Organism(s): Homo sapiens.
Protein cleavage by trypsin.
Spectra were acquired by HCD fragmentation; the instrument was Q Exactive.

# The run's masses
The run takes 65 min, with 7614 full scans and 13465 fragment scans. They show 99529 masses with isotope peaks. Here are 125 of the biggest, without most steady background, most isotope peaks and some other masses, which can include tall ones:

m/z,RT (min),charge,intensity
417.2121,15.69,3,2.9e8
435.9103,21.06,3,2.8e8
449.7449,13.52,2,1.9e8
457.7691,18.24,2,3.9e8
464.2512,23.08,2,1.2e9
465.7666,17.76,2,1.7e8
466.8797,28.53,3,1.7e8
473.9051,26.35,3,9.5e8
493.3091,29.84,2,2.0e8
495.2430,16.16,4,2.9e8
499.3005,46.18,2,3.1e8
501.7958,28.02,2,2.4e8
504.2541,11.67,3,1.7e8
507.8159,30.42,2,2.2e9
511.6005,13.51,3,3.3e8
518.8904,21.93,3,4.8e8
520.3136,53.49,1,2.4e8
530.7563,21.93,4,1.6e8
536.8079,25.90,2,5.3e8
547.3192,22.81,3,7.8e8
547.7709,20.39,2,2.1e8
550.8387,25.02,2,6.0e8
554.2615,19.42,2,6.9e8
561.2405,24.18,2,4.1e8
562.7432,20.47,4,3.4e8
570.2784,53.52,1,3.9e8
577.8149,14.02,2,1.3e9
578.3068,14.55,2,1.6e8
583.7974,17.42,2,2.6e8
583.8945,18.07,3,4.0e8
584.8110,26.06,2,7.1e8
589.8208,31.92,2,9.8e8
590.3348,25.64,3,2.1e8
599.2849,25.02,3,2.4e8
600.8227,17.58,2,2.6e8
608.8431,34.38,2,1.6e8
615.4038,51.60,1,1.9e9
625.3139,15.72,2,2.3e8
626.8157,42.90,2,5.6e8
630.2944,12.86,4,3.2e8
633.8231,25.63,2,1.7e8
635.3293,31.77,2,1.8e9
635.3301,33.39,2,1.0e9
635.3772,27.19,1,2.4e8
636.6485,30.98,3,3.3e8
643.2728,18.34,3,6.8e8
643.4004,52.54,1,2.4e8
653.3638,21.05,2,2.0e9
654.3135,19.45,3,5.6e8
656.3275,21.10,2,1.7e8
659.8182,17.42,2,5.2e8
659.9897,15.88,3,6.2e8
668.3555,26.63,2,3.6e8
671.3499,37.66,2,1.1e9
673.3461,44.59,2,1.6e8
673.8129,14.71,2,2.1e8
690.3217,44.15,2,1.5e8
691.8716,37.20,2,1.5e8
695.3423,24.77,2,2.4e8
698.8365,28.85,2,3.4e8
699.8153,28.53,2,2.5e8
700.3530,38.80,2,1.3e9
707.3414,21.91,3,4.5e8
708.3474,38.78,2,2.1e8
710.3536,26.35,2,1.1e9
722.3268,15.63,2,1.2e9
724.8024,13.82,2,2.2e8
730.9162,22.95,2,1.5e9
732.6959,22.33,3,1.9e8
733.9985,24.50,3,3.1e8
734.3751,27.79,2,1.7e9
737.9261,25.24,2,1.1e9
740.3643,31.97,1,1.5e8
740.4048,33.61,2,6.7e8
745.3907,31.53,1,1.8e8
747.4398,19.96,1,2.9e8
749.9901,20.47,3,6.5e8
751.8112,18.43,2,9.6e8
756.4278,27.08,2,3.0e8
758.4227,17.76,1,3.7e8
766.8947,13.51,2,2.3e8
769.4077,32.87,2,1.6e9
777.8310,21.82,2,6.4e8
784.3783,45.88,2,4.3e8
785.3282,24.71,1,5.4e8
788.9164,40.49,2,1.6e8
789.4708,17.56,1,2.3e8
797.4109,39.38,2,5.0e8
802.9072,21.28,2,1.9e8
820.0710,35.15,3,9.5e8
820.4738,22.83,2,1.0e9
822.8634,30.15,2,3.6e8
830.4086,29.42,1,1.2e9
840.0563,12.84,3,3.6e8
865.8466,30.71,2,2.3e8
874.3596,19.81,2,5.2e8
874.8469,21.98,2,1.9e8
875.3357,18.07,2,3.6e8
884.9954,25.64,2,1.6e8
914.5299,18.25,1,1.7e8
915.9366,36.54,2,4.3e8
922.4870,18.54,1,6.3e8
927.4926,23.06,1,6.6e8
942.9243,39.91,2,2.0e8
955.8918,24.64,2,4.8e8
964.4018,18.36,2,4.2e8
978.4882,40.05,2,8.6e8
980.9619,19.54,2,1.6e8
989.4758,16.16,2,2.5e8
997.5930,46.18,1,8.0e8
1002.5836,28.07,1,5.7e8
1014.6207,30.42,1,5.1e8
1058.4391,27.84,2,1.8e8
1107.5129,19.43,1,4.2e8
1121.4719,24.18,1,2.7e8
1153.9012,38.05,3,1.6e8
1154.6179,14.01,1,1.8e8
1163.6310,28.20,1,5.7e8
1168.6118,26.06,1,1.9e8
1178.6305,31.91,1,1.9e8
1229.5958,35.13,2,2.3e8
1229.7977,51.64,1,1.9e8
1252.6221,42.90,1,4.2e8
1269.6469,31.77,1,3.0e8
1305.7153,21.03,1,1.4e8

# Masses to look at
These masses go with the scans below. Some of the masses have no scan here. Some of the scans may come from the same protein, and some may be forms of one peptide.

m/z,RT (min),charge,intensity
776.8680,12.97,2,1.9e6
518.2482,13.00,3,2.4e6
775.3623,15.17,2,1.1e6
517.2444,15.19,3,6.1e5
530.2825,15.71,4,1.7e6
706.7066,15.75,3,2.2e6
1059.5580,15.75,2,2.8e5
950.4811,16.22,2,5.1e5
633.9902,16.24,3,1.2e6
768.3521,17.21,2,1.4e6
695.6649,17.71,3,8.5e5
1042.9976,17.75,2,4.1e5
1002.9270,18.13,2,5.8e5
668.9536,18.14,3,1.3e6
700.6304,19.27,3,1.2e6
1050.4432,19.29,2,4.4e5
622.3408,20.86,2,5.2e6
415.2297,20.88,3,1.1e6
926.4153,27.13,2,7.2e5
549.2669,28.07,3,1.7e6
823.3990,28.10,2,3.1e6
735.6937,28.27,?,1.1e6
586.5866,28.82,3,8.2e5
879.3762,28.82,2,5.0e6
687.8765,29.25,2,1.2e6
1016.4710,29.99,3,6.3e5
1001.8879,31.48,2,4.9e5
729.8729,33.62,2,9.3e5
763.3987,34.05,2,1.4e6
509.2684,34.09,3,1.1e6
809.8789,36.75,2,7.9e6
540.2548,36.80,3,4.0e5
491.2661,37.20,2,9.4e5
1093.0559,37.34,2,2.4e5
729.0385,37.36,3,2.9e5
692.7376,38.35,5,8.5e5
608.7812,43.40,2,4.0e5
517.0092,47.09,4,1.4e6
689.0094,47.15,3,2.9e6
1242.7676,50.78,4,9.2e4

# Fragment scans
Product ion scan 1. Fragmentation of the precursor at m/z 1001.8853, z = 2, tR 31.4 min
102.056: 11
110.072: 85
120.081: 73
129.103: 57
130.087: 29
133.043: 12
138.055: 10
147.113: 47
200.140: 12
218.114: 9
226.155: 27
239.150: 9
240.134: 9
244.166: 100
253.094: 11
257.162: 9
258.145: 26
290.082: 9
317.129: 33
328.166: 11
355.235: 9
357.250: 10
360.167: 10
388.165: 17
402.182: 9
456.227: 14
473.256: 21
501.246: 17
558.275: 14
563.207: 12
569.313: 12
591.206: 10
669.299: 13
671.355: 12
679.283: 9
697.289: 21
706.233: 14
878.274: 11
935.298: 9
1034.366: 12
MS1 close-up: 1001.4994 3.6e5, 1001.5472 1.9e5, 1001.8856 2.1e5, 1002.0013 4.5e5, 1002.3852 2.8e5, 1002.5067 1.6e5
Suggested sequence: C(+39.99)YFHDGDGVC(+57.02)EEFEQK, 35%; something else, 65%
Source protein: Pappalysin-1 (PAPPA, Q13219), if the peptide is right
Fragment matches:
102.056: 11 <Imm-E>
110.072: 85 <Imm-H>
120.081: 73 <Imm-F>
129.103: 57 <y1-H2O>
130.087: 29 <y1-NH3>
133.043: 12 <Imm-C(cam)>
138.055: 10 <n/a>
147.113: 47 <y1>
200.140: 12 <n/a>
218.114: 9 <n/a>
226.155: 27 <n/a>
239.150: 9 <n/a>
240.134: 9 <n/a>
244.166: 100 <n/a>
253.094: 11 <n/a>
257.162: 9 <y2-H2O>
258.145: 26 <y2-NH3>
290.082: 9 <n/a>
317.129: 33 <internal-GVC(+57.02)>
328.166: 11 <n/a>
355.235: 9 <n/a>
357.250: 10 <n/a>
360.167: 10 <n/a>
388.165: 17 <n/a>
402.182: 9 <n/a>
456.227: 14 <n/a>
473.256: 21 <n/a>
501.246: 17 <n/a>
558.275: 14 <n/a>
563.207: 12 <a4>
569.313: 12 <n/a>
591.206: 10 <b4>
669.299: 13 <n/a>
671.355: 12 <n/a>
679.283: 9 <n/a>
697.289: 21 <n/a>
706.233: 14 <b5>
878.274: 11 <b7>
935.298: 9 <b8>
1034.366: 12 <b9>

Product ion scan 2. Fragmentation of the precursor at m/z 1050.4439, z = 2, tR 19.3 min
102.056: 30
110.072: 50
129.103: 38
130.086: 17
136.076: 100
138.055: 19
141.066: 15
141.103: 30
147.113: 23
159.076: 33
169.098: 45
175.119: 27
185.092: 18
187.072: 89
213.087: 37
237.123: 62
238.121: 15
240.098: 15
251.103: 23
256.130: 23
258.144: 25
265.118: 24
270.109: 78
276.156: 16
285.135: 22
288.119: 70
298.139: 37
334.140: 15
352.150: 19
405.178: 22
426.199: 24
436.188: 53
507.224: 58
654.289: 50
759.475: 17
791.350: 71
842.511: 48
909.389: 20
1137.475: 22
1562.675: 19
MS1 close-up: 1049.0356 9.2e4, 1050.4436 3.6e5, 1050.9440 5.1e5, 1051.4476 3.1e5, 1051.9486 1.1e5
Suggested sequence: GETYSPAEQSC(+57.02)VHFAC(+57.02)EK, 99%
Source protein: Pappalysin-1 (PAPPA, Q13219)
Fragment matches:
102.056: 30 <Imm-E>
110.072: 50 <Imm-H>
129.103: 38 <y1-H2O>
130.086: 17 <y1-NH3>
136.076: 100 <Imm-Y>
138.055: 19 <n/a>
141.066: 15 <n/a>
141.103: 30 <internal-PA-CO>
147.113: 23 <y1>
159.076: 33 <a2>
169.098: 45 <internal-PA>
175.119: 27 <n/a>
185.092: 18 <internal-SP>
187.072: 89 <b2>
213.087: 37 <n/a>
237.123: 62 <internal-TY-CO>
238.121: 15 <internal-SPA-H2O>
240.098: 15 <n/a>
251.103: 23 <internal-YS>
256.130: 23 <internal-SPA>
258.144: 25 <y2-H2O>
265.118: 24 <internal-TY>
270.109: 78 <b3-H2O>
276.156: 16 <y2>
285.135: 22 <internal-HF>
288.119: 70 <b3>
298.139: 37 <internal-PAE>
334.140: 15 <internal-TYS-H2O>
352.150: 19 <internal-TYS>
405.178: 22 <n/a>
426.199: 24 <internal-PAEQ>
436.188: 53 <y3>
507.224: 58 <y4>
654.289: 50 <y5>
759.475: 17 <n/a>
791.350: 71 <y6>
842.511: 48 <n/a>
909.389: 20 <n/a>
1137.475: 22 <y9>
1562.675: 19 <y13>

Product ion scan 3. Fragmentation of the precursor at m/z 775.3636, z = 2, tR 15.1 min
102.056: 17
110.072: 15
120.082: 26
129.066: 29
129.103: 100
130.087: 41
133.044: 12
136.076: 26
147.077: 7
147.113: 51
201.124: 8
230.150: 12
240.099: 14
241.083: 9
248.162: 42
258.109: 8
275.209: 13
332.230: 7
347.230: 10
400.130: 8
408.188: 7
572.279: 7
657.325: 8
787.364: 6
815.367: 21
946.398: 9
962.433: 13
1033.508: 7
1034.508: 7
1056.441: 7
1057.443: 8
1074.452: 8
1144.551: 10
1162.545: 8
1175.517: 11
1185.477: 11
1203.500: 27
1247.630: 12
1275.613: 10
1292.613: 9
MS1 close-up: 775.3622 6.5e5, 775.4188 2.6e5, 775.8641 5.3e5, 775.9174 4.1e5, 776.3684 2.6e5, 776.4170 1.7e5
Suggested sequence: EQC(+57.02)EERIEEVTK, 90%
Source protein: Golgi membrane protein 1 (GOLM1, Q8NBJ4)
Fragment matches:
102.056: 17 <a1>
110.072: 15 <n/a>
120.082: 26 <n/a>
129.066: 29 <n/a>
129.103: 100 <y1-H2O>
130.087: 41 <y1-NH3>
133.044: 12 <Imm-C(cam)>
136.076: 26 <n/a>
147.077: 7 <n/a>
147.113: 51 <y1>
201.124: 8 <internal-VT>
230.150: 12 <y2-H2O>
240.099: 14 <b2-H2O>
241.083: 9 <b2-NH3>
248.162: 42 <y2>
258.109: 8 <b2>
275.209: 13 <n/a>
332.230: 7 <n/a>
347.230: 10 <y3>
400.130: 8 <b3-H2O>
408.188: 7 <n/a>
572.279: 7 <n/a>
657.325: 8 <n/a>
787.364: 6 <n/a>
815.367: 21 <n/a>
946.398: 9 <n/a>
962.433: 13 <n/a>
1033.508: 7 <n/a>
1034.508: 7 <n/a>
1056.441: 7 <b8-H2O>
1057.443: 8 <b8-H2O isotope>
1074.452: 8 <b8>
1144.551: 10 <n/a>
1162.545: 8 <n/a>
1175.517: 11 <n/a>
1185.477: 11 <n/a>
1203.500: 27 <b9>
1247.630: 12 <n/a>
1275.613: 10 <n/a>
1292.613: 9 <y10>

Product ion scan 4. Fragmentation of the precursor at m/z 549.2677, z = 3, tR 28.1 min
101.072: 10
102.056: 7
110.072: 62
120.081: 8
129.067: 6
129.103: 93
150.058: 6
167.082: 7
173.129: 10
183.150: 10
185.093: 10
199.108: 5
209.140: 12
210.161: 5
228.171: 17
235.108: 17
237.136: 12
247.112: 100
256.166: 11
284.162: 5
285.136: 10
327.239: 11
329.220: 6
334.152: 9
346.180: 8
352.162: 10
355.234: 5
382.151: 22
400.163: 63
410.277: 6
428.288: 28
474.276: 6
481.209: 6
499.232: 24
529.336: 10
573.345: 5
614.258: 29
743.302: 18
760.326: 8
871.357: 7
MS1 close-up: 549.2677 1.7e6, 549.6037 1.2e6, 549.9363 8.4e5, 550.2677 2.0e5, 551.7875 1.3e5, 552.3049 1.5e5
Suggested sequence: DFHVDEQTTVKVPM, 99%
Fragment matches:
101.072: 10 <Imm-Q>
102.056: 7 <Imm-E>
110.072: 62 <Imm-H>
120.081: 8 <Imm-F>
129.067: 6 <n/a>
129.103: 93 <n/a>
150.058: 6 <y1>
167.082: 7 <n/a>
173.129: 10 <n/a>
183.150: 10 <n/a>
185.093: 10 <n/a>
199.108: 5 <n/a>
209.140: 12 <internal-HV-CO>
210.161: 5 <n/a>
228.171: 17 <internal-VK>
235.108: 17 <a2>
237.136: 12 <internal-HV>
247.112: 100 <y2>
256.166: 11 <n/a>
284.162: 5 <n/a>
285.136: 10 <internal-FH>
327.239: 11 <internal-VKV>
329.220: 6 <internal-TVK>
334.152: 9 <n/a>
346.180: 8 <y3>
352.162: 10 <internal-HVD>
355.234: 5 <n/a>
382.151: 22 <b3-H2O>
400.163: 63 <b3>
410.277: 6 <n/a>
428.288: 28 <internal-TVKV>
474.276: 6 <y4>
481.209: 6 <internal-HVDE>
499.232: 24 <b4>
529.336: 10 <n/a>
573.345: 5 <y5>
614.258: 29 <b5>
743.302: 18 <b6>
760.326: 8 <n/a>
871.357: 7 <b7>

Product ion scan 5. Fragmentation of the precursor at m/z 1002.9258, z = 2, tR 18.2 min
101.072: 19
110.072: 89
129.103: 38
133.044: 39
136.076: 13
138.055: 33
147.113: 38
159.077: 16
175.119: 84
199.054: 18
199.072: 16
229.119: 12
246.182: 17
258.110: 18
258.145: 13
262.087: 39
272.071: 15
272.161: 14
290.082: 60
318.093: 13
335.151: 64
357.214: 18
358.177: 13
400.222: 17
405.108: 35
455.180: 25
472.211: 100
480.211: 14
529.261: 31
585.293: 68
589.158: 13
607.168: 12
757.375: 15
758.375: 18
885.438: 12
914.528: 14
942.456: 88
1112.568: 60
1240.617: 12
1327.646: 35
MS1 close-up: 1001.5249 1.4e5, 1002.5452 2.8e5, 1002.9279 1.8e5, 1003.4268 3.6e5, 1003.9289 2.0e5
Suggested sequence: C(+57.02)EDSDASQGLGSNVIHC(+57.02)R, 99%
Source protein: Pappalysin-1 (PAPPA, Q13219)
Fragment matches:
101.072: 19 <Imm-Q>
110.072: 89 <Imm-H>
129.103: 38 <n/a>
133.044: 39 <a1>
136.076: 13 <n/a>
138.055: 33 <n/a>
147.113: 38 <n/a>
159.077: 16 <internal-AS>
175.119: 84 <y1>
199.054: 18 <n/a>
199.072: 16 <n/a>
229.119: 12 <n/a>
246.182: 17 <n/a>
258.110: 18 <n/a>
258.145: 13 <internal-LGS>
262.087: 39 <a2>
272.071: 15 <b2-H2O>
272.161: 14 <n/a>
290.082: 60 <b2>
318.093: 13 <internal-DSD>
335.151: 64 <y2>
357.214: 18 <n/a>
358.177: 13 <n/a>
400.222: 17 <n/a>
405.108: 35 <b3>
455.180: 25 <y3-NH3>
472.211: 100 <y3>
480.211: 14 <n/a>
529.261: 31 <n/a>
585.293: 68 <y4>
589.158: 13 <b5-H2O>
607.168: 12 <b5>
757.375: 15 <y14++>
758.375: 18 <n/a>
885.438: 12 <y7>
914.528: 14 <n/a>
942.456: 88 <y8>
1112.568: 60 <y10>
1240.617: 12 <y11>
1327.646: 35 <y12>

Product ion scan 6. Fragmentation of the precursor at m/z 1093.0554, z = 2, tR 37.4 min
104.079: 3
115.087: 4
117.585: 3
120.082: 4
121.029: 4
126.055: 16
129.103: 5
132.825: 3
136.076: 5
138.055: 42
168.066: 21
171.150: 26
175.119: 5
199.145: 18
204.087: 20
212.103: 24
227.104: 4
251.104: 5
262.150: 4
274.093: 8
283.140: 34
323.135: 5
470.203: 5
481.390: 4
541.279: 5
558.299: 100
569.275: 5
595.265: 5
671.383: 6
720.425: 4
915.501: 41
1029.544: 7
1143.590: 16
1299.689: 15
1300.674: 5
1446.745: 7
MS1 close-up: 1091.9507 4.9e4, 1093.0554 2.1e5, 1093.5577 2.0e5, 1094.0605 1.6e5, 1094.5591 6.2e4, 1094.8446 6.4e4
Suggested sequence: VVEEPNAFGVNNPFLPQASR, 99%
Source protein: N-acetylglucosamine-1-phosphotransferase subunit gamma (GNPTG, Q9UJJ9)
Fragment matches:
104.079: 3 <n/a>
115.087: 4 <n/a>
117.585: 3 <n/a>
120.082: 4 <Imm-F>
121.029: 4 <n/a>
126.055: 16 <n/a>
129.103: 5 <n/a>
132.825: 3 <n/a>
136.076: 5 <n/a>
138.055: 42 <n/a>
168.066: 21 <n/a>
171.150: 26 <a2>
175.119: 5 <y1>
199.145: 18 <b2>
204.087: 20 <n/a>
212.103: 24 <internal-PN>
227.104: 4 <internal-EP>
251.104: 5 <n/a>
262.150: 4 <y2>
274.093: 8 <n/a>
283.140: 34 <internal-PNA>
323.135: 5 <n/a>
470.203: 5 <n/a>
481.390: 4 <n/a>
541.279: 5 <y5-NH3>
558.299: 100 <y5>
569.275: 5 <n/a>
595.265: 5 <n/a>
671.383: 6 <y6>
720.425: 4 <n/a>
915.501: 41 <y8>
1029.544: 7 <y9>
1143.590: 16 <y10>
1299.689: 15 <y12>
1300.674: 5 <n/a>
1446.745: 7 <y13>

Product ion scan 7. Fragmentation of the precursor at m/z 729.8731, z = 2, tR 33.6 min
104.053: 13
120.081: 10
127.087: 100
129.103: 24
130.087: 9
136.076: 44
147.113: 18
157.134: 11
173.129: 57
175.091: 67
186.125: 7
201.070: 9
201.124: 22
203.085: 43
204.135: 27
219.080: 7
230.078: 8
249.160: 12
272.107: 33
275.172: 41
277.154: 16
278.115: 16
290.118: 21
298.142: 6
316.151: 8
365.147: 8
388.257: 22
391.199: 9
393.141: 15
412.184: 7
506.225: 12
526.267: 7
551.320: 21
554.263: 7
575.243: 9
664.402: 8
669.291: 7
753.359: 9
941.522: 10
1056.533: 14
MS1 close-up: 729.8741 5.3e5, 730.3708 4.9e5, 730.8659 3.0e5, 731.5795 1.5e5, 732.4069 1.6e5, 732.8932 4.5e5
Suggested sequence: AMSLDGGYLYIAGK, 90%
Fragment matches:
104.053: 13 <Imm-M>
120.081: 10 <n/a>
127.087: 100 <n/a>
129.103: 24 <y1-H2O>
130.087: 9 <y1-NH3>
136.076: 44 <Imm-Y>
147.113: 18 <y1>
157.134: 11 <n/a>
173.129: 57 <internal-SL-CO>
175.091: 67 <a2>
186.125: 7 <y2-H2O>
201.070: 9 <internal-MS-H2O>
201.124: 22 <internal-SL>
203.085: 43 <b2>
204.135: 27 <y2>
219.080: 7 <internal-MS>
230.078: 8 <internal-DGG>
249.160: 12 <internal-YL-CO>
272.107: 33 <b3-H2O>
275.172: 41 <y3>
277.154: 16 <internal-YL>
278.115: 16 <internal-GGY>
290.118: 21 <b3>
298.142: 6 <internal-SLD-H2O>
316.151: 8 <internal-SLD>
365.147: 8 <n/a>
388.257: 22 <y4>
391.199: 9 <internal-GGYL>
393.141: 15 <internal-DGGY>
412.184: 7 <n/a>
506.225: 12 <n/a>
526.267: 7 <n/a>
551.320: 21 <y5>
554.263: 7 <n/a>
575.243: 9 <n/a>
664.402: 8 <y6>
669.291: 7 <n/a>
753.359: 9 <n/a>
941.522: 10 <n/a>
1056.533: 14 <y10>

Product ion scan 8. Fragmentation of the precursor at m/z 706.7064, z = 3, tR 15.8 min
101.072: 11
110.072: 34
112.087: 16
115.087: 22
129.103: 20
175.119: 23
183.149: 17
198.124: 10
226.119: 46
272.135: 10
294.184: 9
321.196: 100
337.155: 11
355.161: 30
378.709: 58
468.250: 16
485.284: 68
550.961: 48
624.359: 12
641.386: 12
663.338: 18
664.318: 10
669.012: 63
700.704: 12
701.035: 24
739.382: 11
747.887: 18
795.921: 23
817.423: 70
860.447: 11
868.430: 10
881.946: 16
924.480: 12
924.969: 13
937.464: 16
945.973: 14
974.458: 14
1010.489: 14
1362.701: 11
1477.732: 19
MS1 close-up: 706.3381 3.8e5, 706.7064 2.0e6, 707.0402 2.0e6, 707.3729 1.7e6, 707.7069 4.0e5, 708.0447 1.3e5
Suggested sequence: LPQEPGREQVVEDRPVGGR, 90%
Source protein: Golgi membrane protein 1 (GOLM1, Q8NBJ4)
Fragment matches:
101.072: 11 <Imm-Q>
110.072: 34 <n/a>
112.087: 16 <Imm-R-NH3>
115.087: 22 <n/a>
129.103: 20 <n/a>
175.119: 23 <y1>
183.149: 17 <a2>
198.124: 10 <internal-PQ-CO>
226.119: 46 <internal-PQ>
272.135: 10 <y3-NH3>
294.184: 9 <n/a>
321.196: 100 <y6++>
337.155: 11 <n/a>
355.161: 30 <internal-PQE>
378.709: 58 <y7++>
468.250: 16 <b4>
485.284: 68 <y5>
550.961: 48 <n/a>
624.359: 12 <y6-NH3>
641.386: 12 <y6>
663.338: 18 <n/a>
664.318: 10 <n/a>
669.012: 63 <y18+++>
700.704: 12 <precursor-H2O+++>
701.035: 24 <precursor-NH3+++>
739.382: 11 <n/a>
747.887: 18 <n/a>
795.921: 23 <n/a>
817.423: 70 <b14++>
860.447: 11 <n/a>
868.430: 10 <y8-NH3>
881.946: 16 <y16-NH3++>
924.480: 12 <n/a>
924.969: 13 <n/a>
937.464: 16 <n/a>
945.973: 14 <y17-NH3++>
974.458: 14 <n/a>
1010.489: 14 <n/a>
1362.701: 11 <b12>
1477.732: 19 <b13>

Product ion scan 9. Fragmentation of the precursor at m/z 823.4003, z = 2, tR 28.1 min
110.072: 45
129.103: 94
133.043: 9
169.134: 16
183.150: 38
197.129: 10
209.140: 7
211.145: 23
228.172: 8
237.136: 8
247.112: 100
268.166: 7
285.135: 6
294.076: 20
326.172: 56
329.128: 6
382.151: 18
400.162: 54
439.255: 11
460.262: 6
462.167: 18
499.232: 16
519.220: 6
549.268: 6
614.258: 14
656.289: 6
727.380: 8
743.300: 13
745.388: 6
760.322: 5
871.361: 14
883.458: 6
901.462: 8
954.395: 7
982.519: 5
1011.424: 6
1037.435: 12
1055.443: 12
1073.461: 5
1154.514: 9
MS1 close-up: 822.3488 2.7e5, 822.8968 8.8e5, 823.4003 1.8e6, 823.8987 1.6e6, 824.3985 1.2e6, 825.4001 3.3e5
Same neutral mass as scan 4, in a different charge state and at about the same time. Recurring here: scan 4's b3, b4, b5, b6, b7 and y2.
Suggested sequence: DFHVDEQTTVKVPM, 99%
Fragment matches:
110.072: 45 <Imm-H>
129.103: 94 <n/a>
133.043: 9 <n/a>
169.134: 16 <internal-VP-CO>
183.150: 38 <n/a>
197.129: 10 <internal-VP>
209.140: 7 <internal-HV-CO>
211.145: 23 <n/a>
228.172: 8 <internal-VK>
237.136: 8 <internal-HV>
247.112: 100 <y2>
268.166: 7 <n/a>
285.135: 6 <internal-FH>
294.076: 20 <n/a>
326.172: 56 <n/a>
329.128: 6 <n/a>
382.151: 18 <b3-H2O>
400.162: 54 <b3>
439.255: 11 <n/a>
460.262: 6 <n/a>
462.167: 18 <n/a>
499.232: 16 <b4>
519.220: 6 <n/a>
549.268: 6 <n/a>
614.258: 14 <b5>
656.289: 6 <n/a>
727.380: 8 <n/a>
743.300: 13 <b6>
745.388: 6 <n/a>
760.322: 5 <n/a>
871.361: 14 <b7>
883.458: 6 <n/a>
901.462: 8 <n/a>
954.395: 7 <b8-H2O>
982.519: 5 <n/a>
1011.424: 6 <n/a>
1037.435: 12 <n/a>
1055.443: 12 <b9-H2O>
1073.461: 5 <b9>
1154.514: 9 <b10-H2O>

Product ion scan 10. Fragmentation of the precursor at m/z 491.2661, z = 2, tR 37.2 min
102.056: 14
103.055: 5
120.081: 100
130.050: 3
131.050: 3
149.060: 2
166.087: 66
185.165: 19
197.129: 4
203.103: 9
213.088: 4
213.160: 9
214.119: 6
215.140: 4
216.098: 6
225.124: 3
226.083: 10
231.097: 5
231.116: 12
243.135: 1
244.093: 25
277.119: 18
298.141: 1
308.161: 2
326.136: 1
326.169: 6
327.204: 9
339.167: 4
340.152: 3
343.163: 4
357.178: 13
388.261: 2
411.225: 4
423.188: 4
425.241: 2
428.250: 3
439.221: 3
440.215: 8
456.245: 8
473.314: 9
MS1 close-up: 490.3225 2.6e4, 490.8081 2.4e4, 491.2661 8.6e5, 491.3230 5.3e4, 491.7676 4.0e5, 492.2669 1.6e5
Suggested sequence: no reliable match

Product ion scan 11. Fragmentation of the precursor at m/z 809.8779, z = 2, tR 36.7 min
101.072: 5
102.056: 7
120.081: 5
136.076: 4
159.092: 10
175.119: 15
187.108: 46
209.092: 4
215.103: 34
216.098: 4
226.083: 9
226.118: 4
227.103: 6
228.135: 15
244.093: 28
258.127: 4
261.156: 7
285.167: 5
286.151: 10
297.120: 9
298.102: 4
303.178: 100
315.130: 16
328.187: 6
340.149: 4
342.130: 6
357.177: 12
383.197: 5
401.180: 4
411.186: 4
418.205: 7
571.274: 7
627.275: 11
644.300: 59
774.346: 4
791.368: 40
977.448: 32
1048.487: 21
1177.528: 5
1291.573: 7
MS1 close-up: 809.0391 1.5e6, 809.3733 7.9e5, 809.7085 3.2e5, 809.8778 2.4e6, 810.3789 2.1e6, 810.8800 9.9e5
Suggested sequence: DVINEAWFPEDQR, 99%
Source protein: Proprotein convertase subtilisin/kexin type 9 (PCSK9, Q8NBP7)
Fragment matches:
101.072: 5 <Imm-Q>
102.056: 7 <Imm-E>
120.081: 5 <Imm-F>
136.076: 4 <n/a>
159.092: 10 <Imm-W>
175.119: 15 <y1>
187.108: 46 <a2>
209.092: 4 <internal-PE-H2O>
215.103: 34 <b2>
216.098: 4 <internal-NE-CO>
226.083: 9 <internal-NE-H2O>
226.118: 4 <n/a>
227.103: 6 <internal-PE>
228.135: 15 <internal-IN>
244.093: 28 <internal-NE>
258.127: 4 <n/a>
261.156: 7 <n/a>
285.167: 5 <y2-H2O>
286.151: 10 <y2-NH3>
297.120: 9 <internal-NEA-H2O>
298.102: 4 <n/a>
303.178: 100 <y2>
315.130: 16 <internal-NEA>
328.187: 6 <b3>
340.149: 4 <n/a>
342.130: 6 <internal-PED>
357.177: 12 <internal-INE>
383.197: 5 <n/a>
401.180: 4 <y3-NH3>
411.186: 4 <n/a>
418.205: 7 <y3>
571.274: 7 <b5>
627.275: 11 <y5-NH3>
644.300: 59 <y5>
774.346: 4 <y6-NH3>
791.368: 40 <y6>
977.448: 32 <y7>
1048.487: 21 <y8>
1177.528: 5 <y9>
1291.573: 7 <y10>

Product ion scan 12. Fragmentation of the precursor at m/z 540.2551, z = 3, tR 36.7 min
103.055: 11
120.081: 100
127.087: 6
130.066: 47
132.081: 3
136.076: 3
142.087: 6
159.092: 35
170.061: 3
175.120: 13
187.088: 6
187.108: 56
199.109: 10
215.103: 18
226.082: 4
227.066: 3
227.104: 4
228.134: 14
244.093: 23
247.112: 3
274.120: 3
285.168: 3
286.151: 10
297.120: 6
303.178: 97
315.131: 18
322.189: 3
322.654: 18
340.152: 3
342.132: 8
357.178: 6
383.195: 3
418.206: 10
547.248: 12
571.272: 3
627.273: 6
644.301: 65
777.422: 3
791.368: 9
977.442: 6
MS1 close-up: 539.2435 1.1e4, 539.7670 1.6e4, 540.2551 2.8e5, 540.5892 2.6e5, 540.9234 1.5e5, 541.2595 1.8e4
The same neutral mass as scan 11, in a different charge state and at about the same time. Shared peaks include scan 11's b2, b5, y1, y2, y3, y5, y6 and y7.
Suggested sequence: DVINEAWFPEDQR, 99%
Source protein: Proprotein convertase subtilisin/kexin type 9 (PCSK9, Q8NBP7)
Fragment matches:
103.055: 11 <n/a>
120.081: 100 <Imm-F>
127.087: 6 <n/a>
130.066: 47 <n/a>
132.081: 3 <n/a>
136.076: 3 <n/a>
142.087: 6 <n/a>
159.092: 35 <Imm-W>
170.061: 3 <n/a>
175.120: 13 <y1>
187.088: 6 <n/a>
187.108: 56 <a2>
199.109: 10 <internal-PE-CO>
215.103: 18 <b2>
226.082: 4 <internal-NE-H2O>
227.066: 3 <n/a>
227.104: 4 <internal-PE>
228.134: 14 <internal-IN>
244.093: 23 <internal-NE>
247.112: 3 <n/a>
274.120: 3 <n/a>
285.168: 3 <y2-H2O>
286.151: 10 <y2-NH3>
297.120: 6 <internal-NEA-H2O>
303.178: 97 <y2>
315.131: 18 <internal-NEA>
322.189: 3 <n/a>
322.654: 18 <y5++>
340.152: 3 <n/a>
342.132: 8 <internal-PED>
357.178: 6 <internal-INE>
383.195: 3 <n/a>
418.206: 10 <y3>
547.248: 12 <y4>
571.272: 3 <b5>
627.273: 6 <y5-NH3>
644.301: 65 <y5>
777.422: 3 <n/a>
791.368: 9 <y6>
977.442: 6 <y7>

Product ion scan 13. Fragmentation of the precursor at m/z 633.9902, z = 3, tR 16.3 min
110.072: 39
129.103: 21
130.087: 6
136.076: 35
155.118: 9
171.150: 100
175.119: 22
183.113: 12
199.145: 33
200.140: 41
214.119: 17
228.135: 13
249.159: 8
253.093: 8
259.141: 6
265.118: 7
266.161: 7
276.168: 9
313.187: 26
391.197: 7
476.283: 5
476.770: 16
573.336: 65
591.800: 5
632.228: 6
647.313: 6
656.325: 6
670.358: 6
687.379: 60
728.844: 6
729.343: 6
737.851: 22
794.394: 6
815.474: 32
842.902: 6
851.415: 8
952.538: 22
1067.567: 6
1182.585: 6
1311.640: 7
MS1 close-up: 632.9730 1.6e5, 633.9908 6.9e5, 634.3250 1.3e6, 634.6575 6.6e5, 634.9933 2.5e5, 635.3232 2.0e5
Suggested sequence: VVNLYEDDHKNPTVTR, 99%
Source protein: Pappalysin-1 (PAPPA, Q13219)
Fragment matches:
110.072: 39 <Imm-H>
129.103: 21 <n/a>
130.087: 6 <n/a>
136.076: 35 <Imm-Y>
155.118: 9 <n/a>
171.150: 100 <a2>
175.119: 22 <y1>
183.113: 12 <n/a>
199.145: 33 <b2>
200.140: 41 <internal-NL-CO>
214.119: 17 <internal-VN>
228.135: 13 <internal-NL>
249.159: 8 <n/a>
253.093: 8 <internal-DH>
259.141: 6 <y2-NH3>
265.118: 7 <n/a>
266.161: 7 <internal-HK>
276.168: 9 <y2>
313.187: 26 <b3>
391.197: 7 <internal-NLY>
476.283: 5 <y4>
476.770: 16 <y8++>
573.336: 65 <y5>
591.800: 5 <y10++>
632.228: 6 <n/a>
647.313: 6 <y11-H2O++>
656.325: 6 <y11++>
670.358: 6 <y6-NH3>
687.379: 60 <y6>
728.844: 6 <y12-H2O++>
729.343: 6 <y12-NH3++>
737.851: 22 <y12++>
794.394: 6 <y13++>
815.474: 32 <y7>
842.902: 6 <y14-NH3++>
851.415: 8 <y14++>
952.538: 22 <y8>
1067.567: 6 <y9>
1182.585: 6 <y10>
1311.640: 7 <y11>

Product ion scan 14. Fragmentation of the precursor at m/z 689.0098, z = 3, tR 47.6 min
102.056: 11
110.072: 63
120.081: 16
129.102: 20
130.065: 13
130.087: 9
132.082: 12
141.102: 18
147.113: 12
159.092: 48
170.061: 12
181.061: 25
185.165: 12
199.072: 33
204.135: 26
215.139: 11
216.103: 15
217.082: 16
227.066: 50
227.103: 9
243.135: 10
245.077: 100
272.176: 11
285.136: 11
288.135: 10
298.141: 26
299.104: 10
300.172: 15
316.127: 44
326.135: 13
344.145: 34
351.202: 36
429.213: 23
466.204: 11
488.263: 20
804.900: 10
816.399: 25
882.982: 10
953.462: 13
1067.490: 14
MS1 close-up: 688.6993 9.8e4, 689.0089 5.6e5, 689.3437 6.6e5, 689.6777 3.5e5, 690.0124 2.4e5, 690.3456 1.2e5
Suggested sequence: EDVIWELLNHAQEHFGK, 99%
Fragment matches:
102.056: 11 <a1>
110.072: 63 <Imm-H>
120.081: 16 <Imm-F>
129.102: 20 <y1-H2O>
130.065: 13 <n/a>
130.087: 9 <y1-NH3>
132.082: 12 <n/a>
141.102: 18 <n/a>
147.113: 12 <y1>
159.092: 48 <Imm-W>
170.061: 12 <n/a>
181.061: 25 <n/a>
185.165: 12 <n/a>
199.072: 33 <n/a>
204.135: 26 <y2>
215.139: 11 <internal-EL-CO>
216.103: 15 <n/a>
217.082: 16 <a2>
227.066: 50 <b2-H2O>
227.103: 9 <n/a>
243.135: 10 <internal-EL>
245.077: 100 <b2>
272.176: 11 <internal-IW-CO>
285.136: 11 <internal-HF>
288.135: 10 <internal-WE-CO>
298.141: 26 <n/a>
299.104: 10 <n/a>
300.172: 15 <internal-IW>
316.127: 44 <internal-WE>
326.135: 13 <b3-H2O>
344.145: 34 <b3>
351.202: 36 <y3>
429.213: 23 <internal-IWE>
466.204: 11 <internal-HAQE>
488.263: 20 <y4>
804.900: 10 <y13++>
816.399: 25 <y7>
882.982: 10 <n/a>
953.462: 13 <y8>
1067.490: 14 <n/a>

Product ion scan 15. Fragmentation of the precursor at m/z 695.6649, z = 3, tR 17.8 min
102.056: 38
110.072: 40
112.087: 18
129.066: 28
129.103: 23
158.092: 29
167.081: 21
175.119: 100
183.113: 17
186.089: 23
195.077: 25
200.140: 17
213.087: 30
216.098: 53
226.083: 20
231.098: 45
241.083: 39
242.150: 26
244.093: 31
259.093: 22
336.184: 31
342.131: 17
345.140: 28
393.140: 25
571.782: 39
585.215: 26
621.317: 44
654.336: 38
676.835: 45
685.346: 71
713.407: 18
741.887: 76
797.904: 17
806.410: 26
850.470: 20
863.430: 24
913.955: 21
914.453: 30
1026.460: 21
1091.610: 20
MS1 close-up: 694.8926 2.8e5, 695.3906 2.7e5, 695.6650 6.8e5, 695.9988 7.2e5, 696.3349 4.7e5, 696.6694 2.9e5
Suggested sequence: EETNEIQVVNEEPQRDR, 99%
Source protein: Golgi membrane protein 1 (GOLM1, Q8NBJ4)
Fragment matches:
102.056: 38 <a1>
110.072: 40 <n/a>
112.087: 18 <Imm-R-NH3>
129.066: 28 <n/a>
129.103: 23 <n/a>
158.092: 29 <y1-NH3>
167.081: 21 <n/a>
175.119: 100 <y1>
183.113: 17 <n/a>
186.089: 23 <n/a>
195.077: 25 <n/a>
200.140: 17 <n/a>
213.087: 30 <n/a>
216.098: 53 <internal-TN>
226.083: 20 <internal-NE-H2O>
231.098: 45 <a2>
241.083: 39 <b2-H2O>
242.150: 26 <internal-IQ>
244.093: 31 <internal-NE>
259.093: 22 <b2>
336.184: 31 <y5++>
342.131: 17 <b3-H2O>
345.140: 28 <internal-ETN>
393.140: 25 <n/a>
571.782: 39 <y9++>
585.215: 26 <b5-H2O>
621.317: 44 <y10++>
654.336: 38 <y5-NH3>
676.835: 45 <y11-NH3++>
685.346: 71 <y11++>
713.407: 18 <n/a>
741.887: 76 <y12++>
797.904: 17 <y13-NH3++>
806.410: 26 <y13++>
850.470: 20 <n/a>
863.430: 24 <y14++>
913.955: 21 <y15++>
914.453: 30 <y15++ isotope>
1026.460: 21 <y8-NH3>
1091.610: 20 <n/a>

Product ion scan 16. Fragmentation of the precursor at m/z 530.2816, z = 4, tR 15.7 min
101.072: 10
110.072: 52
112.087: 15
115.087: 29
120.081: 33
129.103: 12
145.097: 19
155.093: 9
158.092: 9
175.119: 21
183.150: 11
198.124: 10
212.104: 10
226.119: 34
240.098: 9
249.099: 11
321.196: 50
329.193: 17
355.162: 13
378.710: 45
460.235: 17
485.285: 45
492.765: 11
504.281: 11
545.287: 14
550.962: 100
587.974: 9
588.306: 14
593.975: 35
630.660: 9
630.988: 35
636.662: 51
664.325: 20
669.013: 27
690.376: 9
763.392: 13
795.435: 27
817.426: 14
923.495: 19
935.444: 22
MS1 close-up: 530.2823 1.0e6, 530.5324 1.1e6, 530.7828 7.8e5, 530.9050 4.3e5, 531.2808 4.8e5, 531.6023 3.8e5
Same neutral mass as scan 8, in a different charge state and at about the same time. Recurring here: that scan's b14++, y1, y5, y6++, y7++ and y18+++.
Suggested sequence: LPQEPGREQVVEDRPVGGR, 99%
Source protein: Golgi membrane protein 1 (GOLM1, Q8NBJ4)
Fragment matches:
101.072: 10 <Imm-Q>
110.072: 52 <n/a>
112.087: 15 <Imm-R-NH3>
115.087: 29 <n/a>
120.081: 33 <n/a>
129.103: 12 <n/a>
145.097: 19 <n/a>
155.093: 9 <n/a>
158.092: 9 <y1-NH3>
175.119: 21 <y1>
183.150: 11 <a2>
198.124: 10 <internal-PQ-CO>
212.104: 10 <n/a>
226.119: 34 <internal-PQ>
240.098: 9 <n/a>
249.099: 11 <n/a>
321.196: 50 <y6++>
329.193: 17 <n/a>
355.162: 13 <internal-PQE>
378.710: 45 <y7++>
460.235: 17 <n/a>
485.285: 45 <y5>
492.765: 11 <y9++>
504.281: 11 <n/a>
545.287: 14 <b14+++>
550.962: 100 <y15+++>
587.974: 9 <n/a>
588.306: 14 <n/a>
593.975: 35 <y16+++>
630.660: 9 <n/a>
630.988: 35 <n/a>
636.662: 51 <y17+++>
664.325: 20 <n/a>
669.013: 27 <y18+++>
690.376: 9 <n/a>
763.392: 13 <n/a>
795.435: 27 <n/a>
817.426: 14 <b14++>
923.495: 19 <n/a>
935.444: 22 <n/a>

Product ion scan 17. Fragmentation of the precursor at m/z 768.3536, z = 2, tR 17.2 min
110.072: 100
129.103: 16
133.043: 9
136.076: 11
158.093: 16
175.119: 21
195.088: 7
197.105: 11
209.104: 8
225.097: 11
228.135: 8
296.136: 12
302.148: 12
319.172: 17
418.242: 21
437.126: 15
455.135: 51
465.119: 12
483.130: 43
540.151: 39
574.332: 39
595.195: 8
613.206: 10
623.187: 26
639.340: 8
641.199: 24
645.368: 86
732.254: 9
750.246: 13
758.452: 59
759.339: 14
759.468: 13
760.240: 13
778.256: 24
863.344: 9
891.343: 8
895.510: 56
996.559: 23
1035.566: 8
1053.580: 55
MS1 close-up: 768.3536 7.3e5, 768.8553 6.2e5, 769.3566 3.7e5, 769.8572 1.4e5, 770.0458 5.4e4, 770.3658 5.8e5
Suggested sequence: C(+39.99)DSHGTHLAGVVSGR, 75%; something else, 25%
Source protein: Proprotein convertase subtilisin/kexin type 9 (PCSK9, Q8NBP7), if the peptide is right
Fragment matches:
110.072: 100 <Imm-H>
129.103: 16 <n/a>
133.043: 9 <n/a>
136.076: 11 <n/a>
158.093: 16 <y1-NH3>
175.119: 21 <y1>
195.088: 7 <internal-HG>
197.105: 11 <internal-SH-CO>
209.104: 8 <n/a>
225.097: 11 <internal-SH>
228.135: 8 <internal-AGV>
296.136: 12 <internal-HGT>
302.148: 12 <y3-NH3>
319.172: 17 <y3>
418.242: 21 <y4>
437.126: 15 <n/a>
455.135: 51 <a4>
465.119: 12 <b4-H2O>
483.130: 43 <b4>
540.151: 39 <b5>
574.332: 39 <y6>
595.195: 8 <n/a>
613.206: 10 <a6>
623.187: 26 <b6-H2O>
639.340: 8 <y13++>
641.199: 24 <b6>
645.368: 86 <y7>
732.254: 9 <n/a>
750.246: 13 <n/a>
758.452: 59 <y8>
759.339: 14 <n/a>
759.468: 13 <n/a>
760.240: 13 <b7-H2O>
778.256: 24 <b7>
863.344: 9 <a8>
891.343: 8 <b8>
895.510: 56 <y9>
996.559: 23 <y10>
1035.566: 8 <y11-H2O>
1053.580: 55 <y11>

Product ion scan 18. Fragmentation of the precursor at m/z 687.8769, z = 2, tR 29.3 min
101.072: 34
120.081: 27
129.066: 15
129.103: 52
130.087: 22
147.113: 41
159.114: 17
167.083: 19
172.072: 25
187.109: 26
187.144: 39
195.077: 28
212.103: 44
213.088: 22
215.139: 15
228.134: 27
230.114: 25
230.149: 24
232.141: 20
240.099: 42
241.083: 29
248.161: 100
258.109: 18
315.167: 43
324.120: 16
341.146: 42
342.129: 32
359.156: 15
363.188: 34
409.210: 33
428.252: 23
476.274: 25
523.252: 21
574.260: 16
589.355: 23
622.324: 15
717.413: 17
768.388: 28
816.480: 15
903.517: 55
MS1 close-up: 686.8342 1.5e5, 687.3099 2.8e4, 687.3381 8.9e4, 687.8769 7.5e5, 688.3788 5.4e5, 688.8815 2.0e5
Suggested sequence: QETISVQLLDTK, 99%
Source protein: Pappalysin-1 (PAPPA, Q13219)
Fragment matches:
101.072: 34 <a1>
120.081: 27 <n/a>
129.066: 15 <n/a>
129.103: 52 <y1-H2O>
130.087: 22 <y1-NH3>
147.113: 41 <y1>
159.114: 17 <internal-SV-CO>
167.083: 19 <n/a>
172.072: 25 <n/a>
187.109: 26 <internal-SV>
187.144: 39 <internal-TI-CO>
195.077: 28 <n/a>
212.103: 44 <n/a>
213.088: 22 <n/a>
215.139: 15 <internal-TI>
228.134: 27 <internal-VQ>
230.114: 25 <a2>
230.149: 24 <y2-H2O>
232.141: 20 <n/a>
240.099: 42 <b2-H2O>
241.083: 29 <b2-NH3>
248.161: 100 <y2>
258.109: 18 <b2>
315.167: 43 <internal-SVQ>
324.120: 16 <n/a>
341.146: 42 <b3-H2O>
342.129: 32 <b3-NH3>
359.156: 15 <b3>
363.188: 34 <y3>
409.210: 33 <n/a>
428.252: 23 <internal-ISVQ>
476.274: 25 <y4>
523.252: 21 <n/a>
574.260: 16 <n/a>
589.355: 23 <y5>
622.324: 15 <n/a>
717.413: 17 <y6>
768.388: 28 <b7-H2O>
816.480: 15 <y7>
903.517: 55 <y8>

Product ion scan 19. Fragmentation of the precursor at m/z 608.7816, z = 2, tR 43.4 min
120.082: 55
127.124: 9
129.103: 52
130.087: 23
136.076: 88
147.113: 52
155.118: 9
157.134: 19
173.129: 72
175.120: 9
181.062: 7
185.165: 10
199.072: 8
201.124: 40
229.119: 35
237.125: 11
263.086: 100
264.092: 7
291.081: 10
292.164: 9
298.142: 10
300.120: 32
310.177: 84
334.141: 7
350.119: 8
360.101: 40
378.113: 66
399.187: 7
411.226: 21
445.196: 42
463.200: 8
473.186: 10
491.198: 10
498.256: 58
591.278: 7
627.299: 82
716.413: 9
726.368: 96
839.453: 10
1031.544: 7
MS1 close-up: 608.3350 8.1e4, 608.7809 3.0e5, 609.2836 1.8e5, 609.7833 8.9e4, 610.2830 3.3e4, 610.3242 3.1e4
Suggested sequence: C(+39.99)FSLVESTYK, 75%; something else, 25%
Source protein: N-acetylglucosamine-1-phosphotransferase subunit gamma (GNPTG, Q9UJJ9), if the peptide is right
Fragment matches:
120.082: 55 <Imm-F>
127.124: 9 <n/a>
129.103: 52 <y1-H2O>
130.087: 23 <y1-NH3>
136.076: 88 <Imm-Y>
147.113: 52 <y1>
155.118: 9 <n/a>
157.134: 19 <n/a>
173.129: 72 <internal-SL-CO>
175.120: 9 <n/a>
181.062: 7 <n/a>
185.165: 10 <n/a>
199.072: 8 <n/a>
201.124: 40 <internal-SL>
229.119: 35 <internal-VE>
237.125: 11 <n/a>
263.086: 100 <a2>
264.092: 7 <n/a>
291.081: 10 <b2>
292.164: 9 <y2-H2O>
298.142: 10 <n/a>
300.120: 32 <n/a>
310.177: 84 <y2>
334.141: 7 <n/a>
350.119: 8 <a3>
360.101: 40 <b3-H2O>
378.113: 66 <b3>
399.187: 7 <n/a>
411.226: 21 <y3>
445.196: 42 <n/a>
463.200: 8 <a4>
473.186: 10 <b4-H2O>
491.198: 10 <b4>
498.256: 58 <y4>
591.278: 7 <n/a>
627.299: 82 <y5>
716.413: 9 <n/a>
726.368: 96 <y6>
839.453: 10 <y7>
1031.544: 7 <n/a>

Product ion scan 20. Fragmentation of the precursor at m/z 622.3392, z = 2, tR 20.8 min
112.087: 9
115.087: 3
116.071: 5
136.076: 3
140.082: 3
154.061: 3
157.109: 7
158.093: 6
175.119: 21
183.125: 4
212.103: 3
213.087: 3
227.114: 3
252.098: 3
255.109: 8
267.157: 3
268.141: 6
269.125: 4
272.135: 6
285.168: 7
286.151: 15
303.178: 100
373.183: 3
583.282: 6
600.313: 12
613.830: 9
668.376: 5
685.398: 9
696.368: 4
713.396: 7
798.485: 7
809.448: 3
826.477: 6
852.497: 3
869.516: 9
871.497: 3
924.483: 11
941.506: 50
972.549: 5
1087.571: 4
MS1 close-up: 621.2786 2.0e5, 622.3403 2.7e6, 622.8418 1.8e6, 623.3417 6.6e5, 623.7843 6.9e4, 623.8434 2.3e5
Suggested sequence: RDTINLLDQR, 99%
Source protein: Golgi membrane protein 1 (GOLM1, Q8NBJ4)
Fragment matches:
112.087: 9 <Imm-R-NH3>
115.087: 3 <n/a>
116.071: 5 <n/a>
136.076: 3 <n/a>
140.082: 3 <n/a>
154.061: 3 <n/a>
157.109: 7 <y1-H2O>
158.093: 6 <y1-NH3>
175.119: 21 <y1>
183.125: 4 <n/a>
212.103: 3 <n/a>
213.087: 3 <n/a>
227.114: 3 <n/a>
252.098: 3 <n/a>
255.109: 8 <b2-NH3>
267.157: 3 <n/a>
268.141: 6 <n/a>
269.125: 4 <n/a>
272.135: 6 <b2>
285.168: 7 <y2-H2O>
286.151: 15 <y2-NH3>
303.178: 100 <y2>
373.183: 3 <b3>
583.282: 6 <b5-NH3>
600.313: 12 <b5>
613.830: 9 <precursor-NH3++>
668.376: 5 <n/a>
685.398: 9 <a6>
696.368: 4 <b6-NH3>
713.396: 7 <b6>
798.485: 7 <a7>
809.448: 3 <b7-NH3>
826.477: 6 <b7>
852.497: 3 <n/a>
869.516: 9 <n/a>
871.497: 3 <y7>
924.483: 11 <b8-NH3>
941.506: 50 <b8>
972.549: 5 <y8>
1087.571: 4 <y9>

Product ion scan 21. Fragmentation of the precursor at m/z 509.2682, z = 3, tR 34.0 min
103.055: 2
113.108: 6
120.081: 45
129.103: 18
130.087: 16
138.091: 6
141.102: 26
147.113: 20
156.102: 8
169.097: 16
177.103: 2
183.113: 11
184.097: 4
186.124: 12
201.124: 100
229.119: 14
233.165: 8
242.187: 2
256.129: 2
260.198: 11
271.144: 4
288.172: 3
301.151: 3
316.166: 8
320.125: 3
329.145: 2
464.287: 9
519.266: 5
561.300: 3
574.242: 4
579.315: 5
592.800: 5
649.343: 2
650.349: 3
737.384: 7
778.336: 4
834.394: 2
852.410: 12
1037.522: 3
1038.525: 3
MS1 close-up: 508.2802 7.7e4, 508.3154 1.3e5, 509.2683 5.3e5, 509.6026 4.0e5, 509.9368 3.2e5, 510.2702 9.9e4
Suggested sequence: DLLFK(+57.02)DSADGFLK, 90%
Fragment matches:
103.055: 2 <n/a>
113.108: 6 <n/a>
120.081: 45 <Imm-F>
129.103: 18 <y1-H2O>
130.087: 16 <y1-NH3>
138.091: 6 <n/a>
141.102: 26 <n/a>
147.113: 20 <y1>
156.102: 8 <n/a>
169.097: 16 <n/a>
177.103: 2 <n/a>
183.113: 11 <n/a>
184.097: 4 <n/a>
186.124: 12 <n/a>
201.124: 100 <a2>
229.119: 14 <b2>
233.165: 8 <n/a>
242.187: 2 <y2-H2O>
256.129: 2 <n/a>
260.198: 11 <y2>
271.144: 4 <n/a>
288.172: 3 <n/a>
301.151: 3 <internal-K(+57.02)D>
316.166: 8 <n/a>
320.125: 3 <internal-DGF>
329.145: 2 <n/a>
464.287: 9 <y4>
519.266: 5 <y9++>
561.300: 3 <y5-H2O>
574.242: 4 <n/a>
579.315: 5 <y5>
592.800: 5 <y10++>
649.343: 2 <y11++>
650.349: 3 <y6>
737.384: 7 <y7>
778.336: 4 <n/a>
834.394: 2 <y8-H2O>
852.410: 12 <y8>
1037.522: 3 <y9>
1038.525: 3 <y9 isotope>

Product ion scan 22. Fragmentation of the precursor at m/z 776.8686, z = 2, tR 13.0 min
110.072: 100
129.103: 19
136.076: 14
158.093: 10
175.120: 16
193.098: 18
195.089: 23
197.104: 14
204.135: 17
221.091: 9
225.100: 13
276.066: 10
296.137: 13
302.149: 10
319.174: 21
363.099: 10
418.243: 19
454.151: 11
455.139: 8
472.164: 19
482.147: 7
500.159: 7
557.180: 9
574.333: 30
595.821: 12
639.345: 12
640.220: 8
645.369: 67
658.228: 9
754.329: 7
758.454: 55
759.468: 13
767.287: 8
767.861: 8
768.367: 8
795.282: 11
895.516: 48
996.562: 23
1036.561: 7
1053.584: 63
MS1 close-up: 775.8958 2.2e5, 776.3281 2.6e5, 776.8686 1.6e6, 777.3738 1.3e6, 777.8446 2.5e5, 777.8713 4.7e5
Suggested sequence: C(+57.02)DSHGTHLAGVVSGR, 99%
Source protein: Proprotein convertase subtilisin/kexin type 9 (PCSK9, Q8NBP7)
Fragment matches:
110.072: 100 <Imm-H>
129.103: 19 <n/a>
136.076: 14 <n/a>
158.093: 10 <y1-NH3>
175.120: 16 <y1>
193.098: 18 <n/a>
195.089: 23 <internal-HG>
197.104: 14 <internal-SH-CO>
204.135: 17 <n/a>
221.091: 9 <n/a>
225.100: 13 <internal-SH>
276.066: 10 <b2>
296.137: 13 <internal-HGT>
302.149: 10 <y3-NH3>
319.174: 21 <y3>
363.099: 10 <b3>
418.243: 19 <y4>
454.151: 11 <n/a>
455.139: 8 <n/a>
472.164: 19 <a4>
482.147: 7 <b4-H2O>
500.159: 7 <b4>
557.180: 9 <b5>
574.333: 30 <y6>
595.821: 12 <y12++>
639.345: 12 <y13++>
640.220: 8 <b6-H2O>
645.369: 67 <y7>
658.228: 9 <b6>
754.329: 7 <n/a>
758.454: 55 <y8>
759.468: 13 <n/a>
767.287: 8 <a7>
767.861: 8 <precursor-H2O++>
768.367: 8 <precursor-H2O++ isotope>
795.282: 11 <b7>
895.516: 48 <y9>
996.562: 23 <y10>
1036.561: 7 <y11-NH3>
1053.584: 63 <y11>

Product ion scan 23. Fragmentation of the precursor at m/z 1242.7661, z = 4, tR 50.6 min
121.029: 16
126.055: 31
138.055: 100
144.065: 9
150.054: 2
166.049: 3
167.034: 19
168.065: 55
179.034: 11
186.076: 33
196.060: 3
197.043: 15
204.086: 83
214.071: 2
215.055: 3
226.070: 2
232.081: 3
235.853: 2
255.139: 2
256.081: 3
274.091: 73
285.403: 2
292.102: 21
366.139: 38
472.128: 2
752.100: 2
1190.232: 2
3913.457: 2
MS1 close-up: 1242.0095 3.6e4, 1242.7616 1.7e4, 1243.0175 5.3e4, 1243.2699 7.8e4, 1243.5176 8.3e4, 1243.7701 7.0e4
Suggested sequence: none found

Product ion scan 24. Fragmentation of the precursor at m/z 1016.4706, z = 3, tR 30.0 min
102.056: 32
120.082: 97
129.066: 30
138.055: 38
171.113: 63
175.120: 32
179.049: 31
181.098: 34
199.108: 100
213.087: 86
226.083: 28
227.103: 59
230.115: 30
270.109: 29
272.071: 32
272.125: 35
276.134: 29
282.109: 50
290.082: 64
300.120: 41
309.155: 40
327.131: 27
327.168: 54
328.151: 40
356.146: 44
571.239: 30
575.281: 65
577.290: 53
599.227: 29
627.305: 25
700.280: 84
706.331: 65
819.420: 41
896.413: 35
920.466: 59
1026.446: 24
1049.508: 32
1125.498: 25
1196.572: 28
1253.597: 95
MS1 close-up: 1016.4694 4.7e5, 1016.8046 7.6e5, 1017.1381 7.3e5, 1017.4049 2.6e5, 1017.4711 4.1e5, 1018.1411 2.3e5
Suggested sequence: TPEENEPTQLEGGPDSLGFETLENC(+57.02)RK, 90%
Source protein: N-acetylglucosamine-1-phosphotransferase subunit gamma (GNPTG, Q9UJJ9)
Fragment matches:
102.056: 32 <Imm-E>
120.082: 97 <Imm-F>
129.066: 30 <n/a>
138.055: 38 <n/a>
171.113: 63 <a2>
175.120: 32 <n/a>
179.049: 31 <n/a>
181.098: 34 <b2-H2O>
199.108: 100 <b2>
213.087: 86 <internal-PD>
226.083: 28 <n/a>
227.103: 59 <internal-PE>
230.115: 30 <internal-TQ>
270.109: 29 <internal-GPD>
272.071: 32 <n/a>
272.125: 35 <n/a>
276.134: 29 <n/a>
282.109: 50 <internal-PDS-H2O>
290.082: 64 <n/a>
300.120: 41 <internal-PDS>
309.155: 40 <internal-PTQ-H2O>
327.131: 27 <internal-GGPD>
327.168: 54 <internal-PTQ>
328.151: 40 <b3>
356.146: 44 <internal-PEE>
571.239: 30 <b5>
575.281: 65 <n/a>
577.290: 53 <y4>
599.227: 29 <n/a>
627.305: 25 <y10++>
700.280: 84 <b6>
706.331: 65 <y5>
819.420: 41 <y6>
896.413: 35 <n/a>
920.466: 59 <y7>
1026.446: 24 <b9>
1049.508: 32 <y8>
1125.498: 25 <n/a>
1196.572: 28 <y9>
1253.597: 95 <y10>

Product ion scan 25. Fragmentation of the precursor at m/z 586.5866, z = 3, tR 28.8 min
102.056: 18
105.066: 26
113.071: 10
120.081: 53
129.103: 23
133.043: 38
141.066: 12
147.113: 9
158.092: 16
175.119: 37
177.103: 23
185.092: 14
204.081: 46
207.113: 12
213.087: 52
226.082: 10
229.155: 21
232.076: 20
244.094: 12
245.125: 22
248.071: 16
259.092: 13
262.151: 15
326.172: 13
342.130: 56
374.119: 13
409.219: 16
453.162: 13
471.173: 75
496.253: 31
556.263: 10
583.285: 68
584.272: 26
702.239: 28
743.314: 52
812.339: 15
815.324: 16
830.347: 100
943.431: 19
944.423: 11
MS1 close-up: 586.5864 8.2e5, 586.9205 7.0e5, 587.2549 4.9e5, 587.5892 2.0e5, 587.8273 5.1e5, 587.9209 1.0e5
Suggested sequence: C(+57.02)APDEELLSC(+57.02)SSFSR, 99%
Source protein: Proprotein convertase subtilisin/kexin type 9 (PCSK9, Q8NBP7)
Fragment matches:
102.056: 18 <Imm-E>
105.066: 26 <n/a>
113.071: 10 <n/a>
120.081: 53 <Imm-F>
129.103: 23 <n/a>
133.043: 38 <a1>
141.066: 12 <n/a>
147.113: 9 <n/a>
158.092: 16 <y1-NH3>
175.119: 37 <y1>
177.103: 23 <n/a>
185.092: 14 <internal-PD-CO>
204.081: 46 <a2>
207.113: 12 <n/a>
213.087: 52 <internal-PD>
226.082: 10 <n/a>
229.155: 21 <n/a>
232.076: 20 <b2>
244.094: 12 <n/a>
245.125: 22 <y2-NH3>
248.071: 16 <internal-SC(+57.02)>
259.092: 13 <internal-EE>
262.151: 15 <y2>
326.172: 13 <n/a>
342.130: 56 <internal-PDE>
374.119: 13 <internal-DEE>
409.219: 16 <y3>
453.162: 13 <n/a>
471.173: 75 <internal-PDEE>
496.253: 31 <y4>
556.263: 10 <n/a>
583.285: 68 <y5>
584.272: 26 <y10-H2O++>
702.239: 28 <b6>
743.314: 52 <y6>
812.339: 15 <y7-H2O>
815.324: 16 <b7>
830.347: 100 <y7>
943.431: 19 <y8>
944.423: 11 <n/a>

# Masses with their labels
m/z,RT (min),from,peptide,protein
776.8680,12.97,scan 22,C(+57.02)DSHGTHLAGVVSGR,PCSK9
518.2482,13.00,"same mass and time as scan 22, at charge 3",C(+57.02)DSHGTHLAGVVSGR,PCSK9
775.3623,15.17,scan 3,EQC(+57.02)EERIEEVTK,GOLM1
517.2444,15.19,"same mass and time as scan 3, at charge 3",EQC(+57.02)EERIEEVTK,GOLM1
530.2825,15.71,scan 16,LPQEPGREQVVEDRPVGGR,GOLM1
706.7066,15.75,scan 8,LPQEPGREQVVEDRPVGGR,GOLM1
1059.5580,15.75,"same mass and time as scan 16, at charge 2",LPQEPGREQVVEDRPVGGR,GOLM1
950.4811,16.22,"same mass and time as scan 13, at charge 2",VVNLYEDDHKNPTVTR,PAPPA
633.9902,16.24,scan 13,VVNLYEDDHKNPTVTR,PAPPA
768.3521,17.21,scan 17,C(+39.99)DSHGTHLAGVVSGR (uncertain),"PCSK9, if the peptide is right"
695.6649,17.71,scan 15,EETNEIQVVNEEPQRDR,GOLM1
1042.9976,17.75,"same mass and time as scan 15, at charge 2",EETNEIQVVNEEPQRDR,GOLM1
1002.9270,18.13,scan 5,C(+57.02)EDSDASQGLGSNVIHC(+57.02)R,PAPPA
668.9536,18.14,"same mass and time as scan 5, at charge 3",C(+57.02)EDSDASQGLGSNVIHC(+57.02)R,PAPPA
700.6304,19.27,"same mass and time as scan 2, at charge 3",GETYSPAEQSC(+57.02)VHFAC(+57.02)EK,PAPPA
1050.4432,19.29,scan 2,GETYSPAEQSC(+57.02)VHFAC(+57.02)EK,PAPPA
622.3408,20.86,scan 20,RDTINLLDQR,GOLM1
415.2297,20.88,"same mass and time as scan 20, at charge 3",RDTINLLDQR,GOLM1
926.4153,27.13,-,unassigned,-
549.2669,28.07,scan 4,DFHVDEQTTVKVPM,-
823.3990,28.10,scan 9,DFHVDEQTTVKVPM,-
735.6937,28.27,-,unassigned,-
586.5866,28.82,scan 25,C(+57.02)APDEELLSC(+57.02)SSFSR,PCSK9
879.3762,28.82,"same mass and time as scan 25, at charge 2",C(+57.02)APDEELLSC(+57.02)SSFSR,PCSK9
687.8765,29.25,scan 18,QETISVQLLDTK,PAPPA
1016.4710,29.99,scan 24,TPEENEPTQLEGGPDSLGFETLENC(+57.02)RK,GNPTG
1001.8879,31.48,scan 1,C(+39.99)YFHDGDGVC(+57.02)EEFEQK (only a guess),"PAPPA, if the peptide is right"
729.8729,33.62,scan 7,AMSLDGGYLYIAGK,-
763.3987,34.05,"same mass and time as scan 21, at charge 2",DLLFK(+57.02)DSADGFLK,-
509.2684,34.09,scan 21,DLLFK(+57.02)DSADGFLK,-
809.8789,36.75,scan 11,DVINEAWFPEDQR,PCSK9
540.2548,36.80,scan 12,DVINEAWFPEDQR,PCSK9
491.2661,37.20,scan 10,unassigned,-
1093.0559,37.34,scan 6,VVEEPNAFGVNNPFLPQASR,GNPTG
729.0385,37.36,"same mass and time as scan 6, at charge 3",VVEEPNAFGVNNPFLPQASR,GNPTG
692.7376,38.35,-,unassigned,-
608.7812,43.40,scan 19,C(+39.99)FSLVESTYK (uncertain),"GNPTG, if the peptide is right"
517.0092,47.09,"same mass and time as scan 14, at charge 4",EDVIWELLNHAQEHFGK,-
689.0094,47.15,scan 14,EDVIWELLNHAQEHFGK,-
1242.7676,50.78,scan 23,unassigned,-

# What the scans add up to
- Scans 2, 5, 13 and 18: 4 peptides of Pappalysin-1 (PAPPA, Q13219). These scans cover residues 357-372, 1115-1126, 1195-1212 and 1442-1459 of its 1627 residues. Scan 1 may belong here too.
- Scans 3, 8, 15, 16 and 20: 4 peptides of Golgi membrane protein 1 (GOLM1, Q8NBJ4). These scans cover residues 168-179, 253-288 and 385-394 of its 401 residues.
- Scans 6 and 24: 2 peptides of N-acetylglucosamine-1-phosphotransferase subunit gamma (GNPTG, Q9UJJ9). These scans cover residues 29-48 and 221-247 of its 305 residues. Scan 19 may belong here too.
- Scans 11, 12, 22 and 25: 3 peptides of Proprotein convertase subtilisin/kexin type 9 (PCSK9, Q8NBP7). These scans cover residues 223-237, 422-434 and 477-491 of its 692 residues. Scan 17 may belong here too.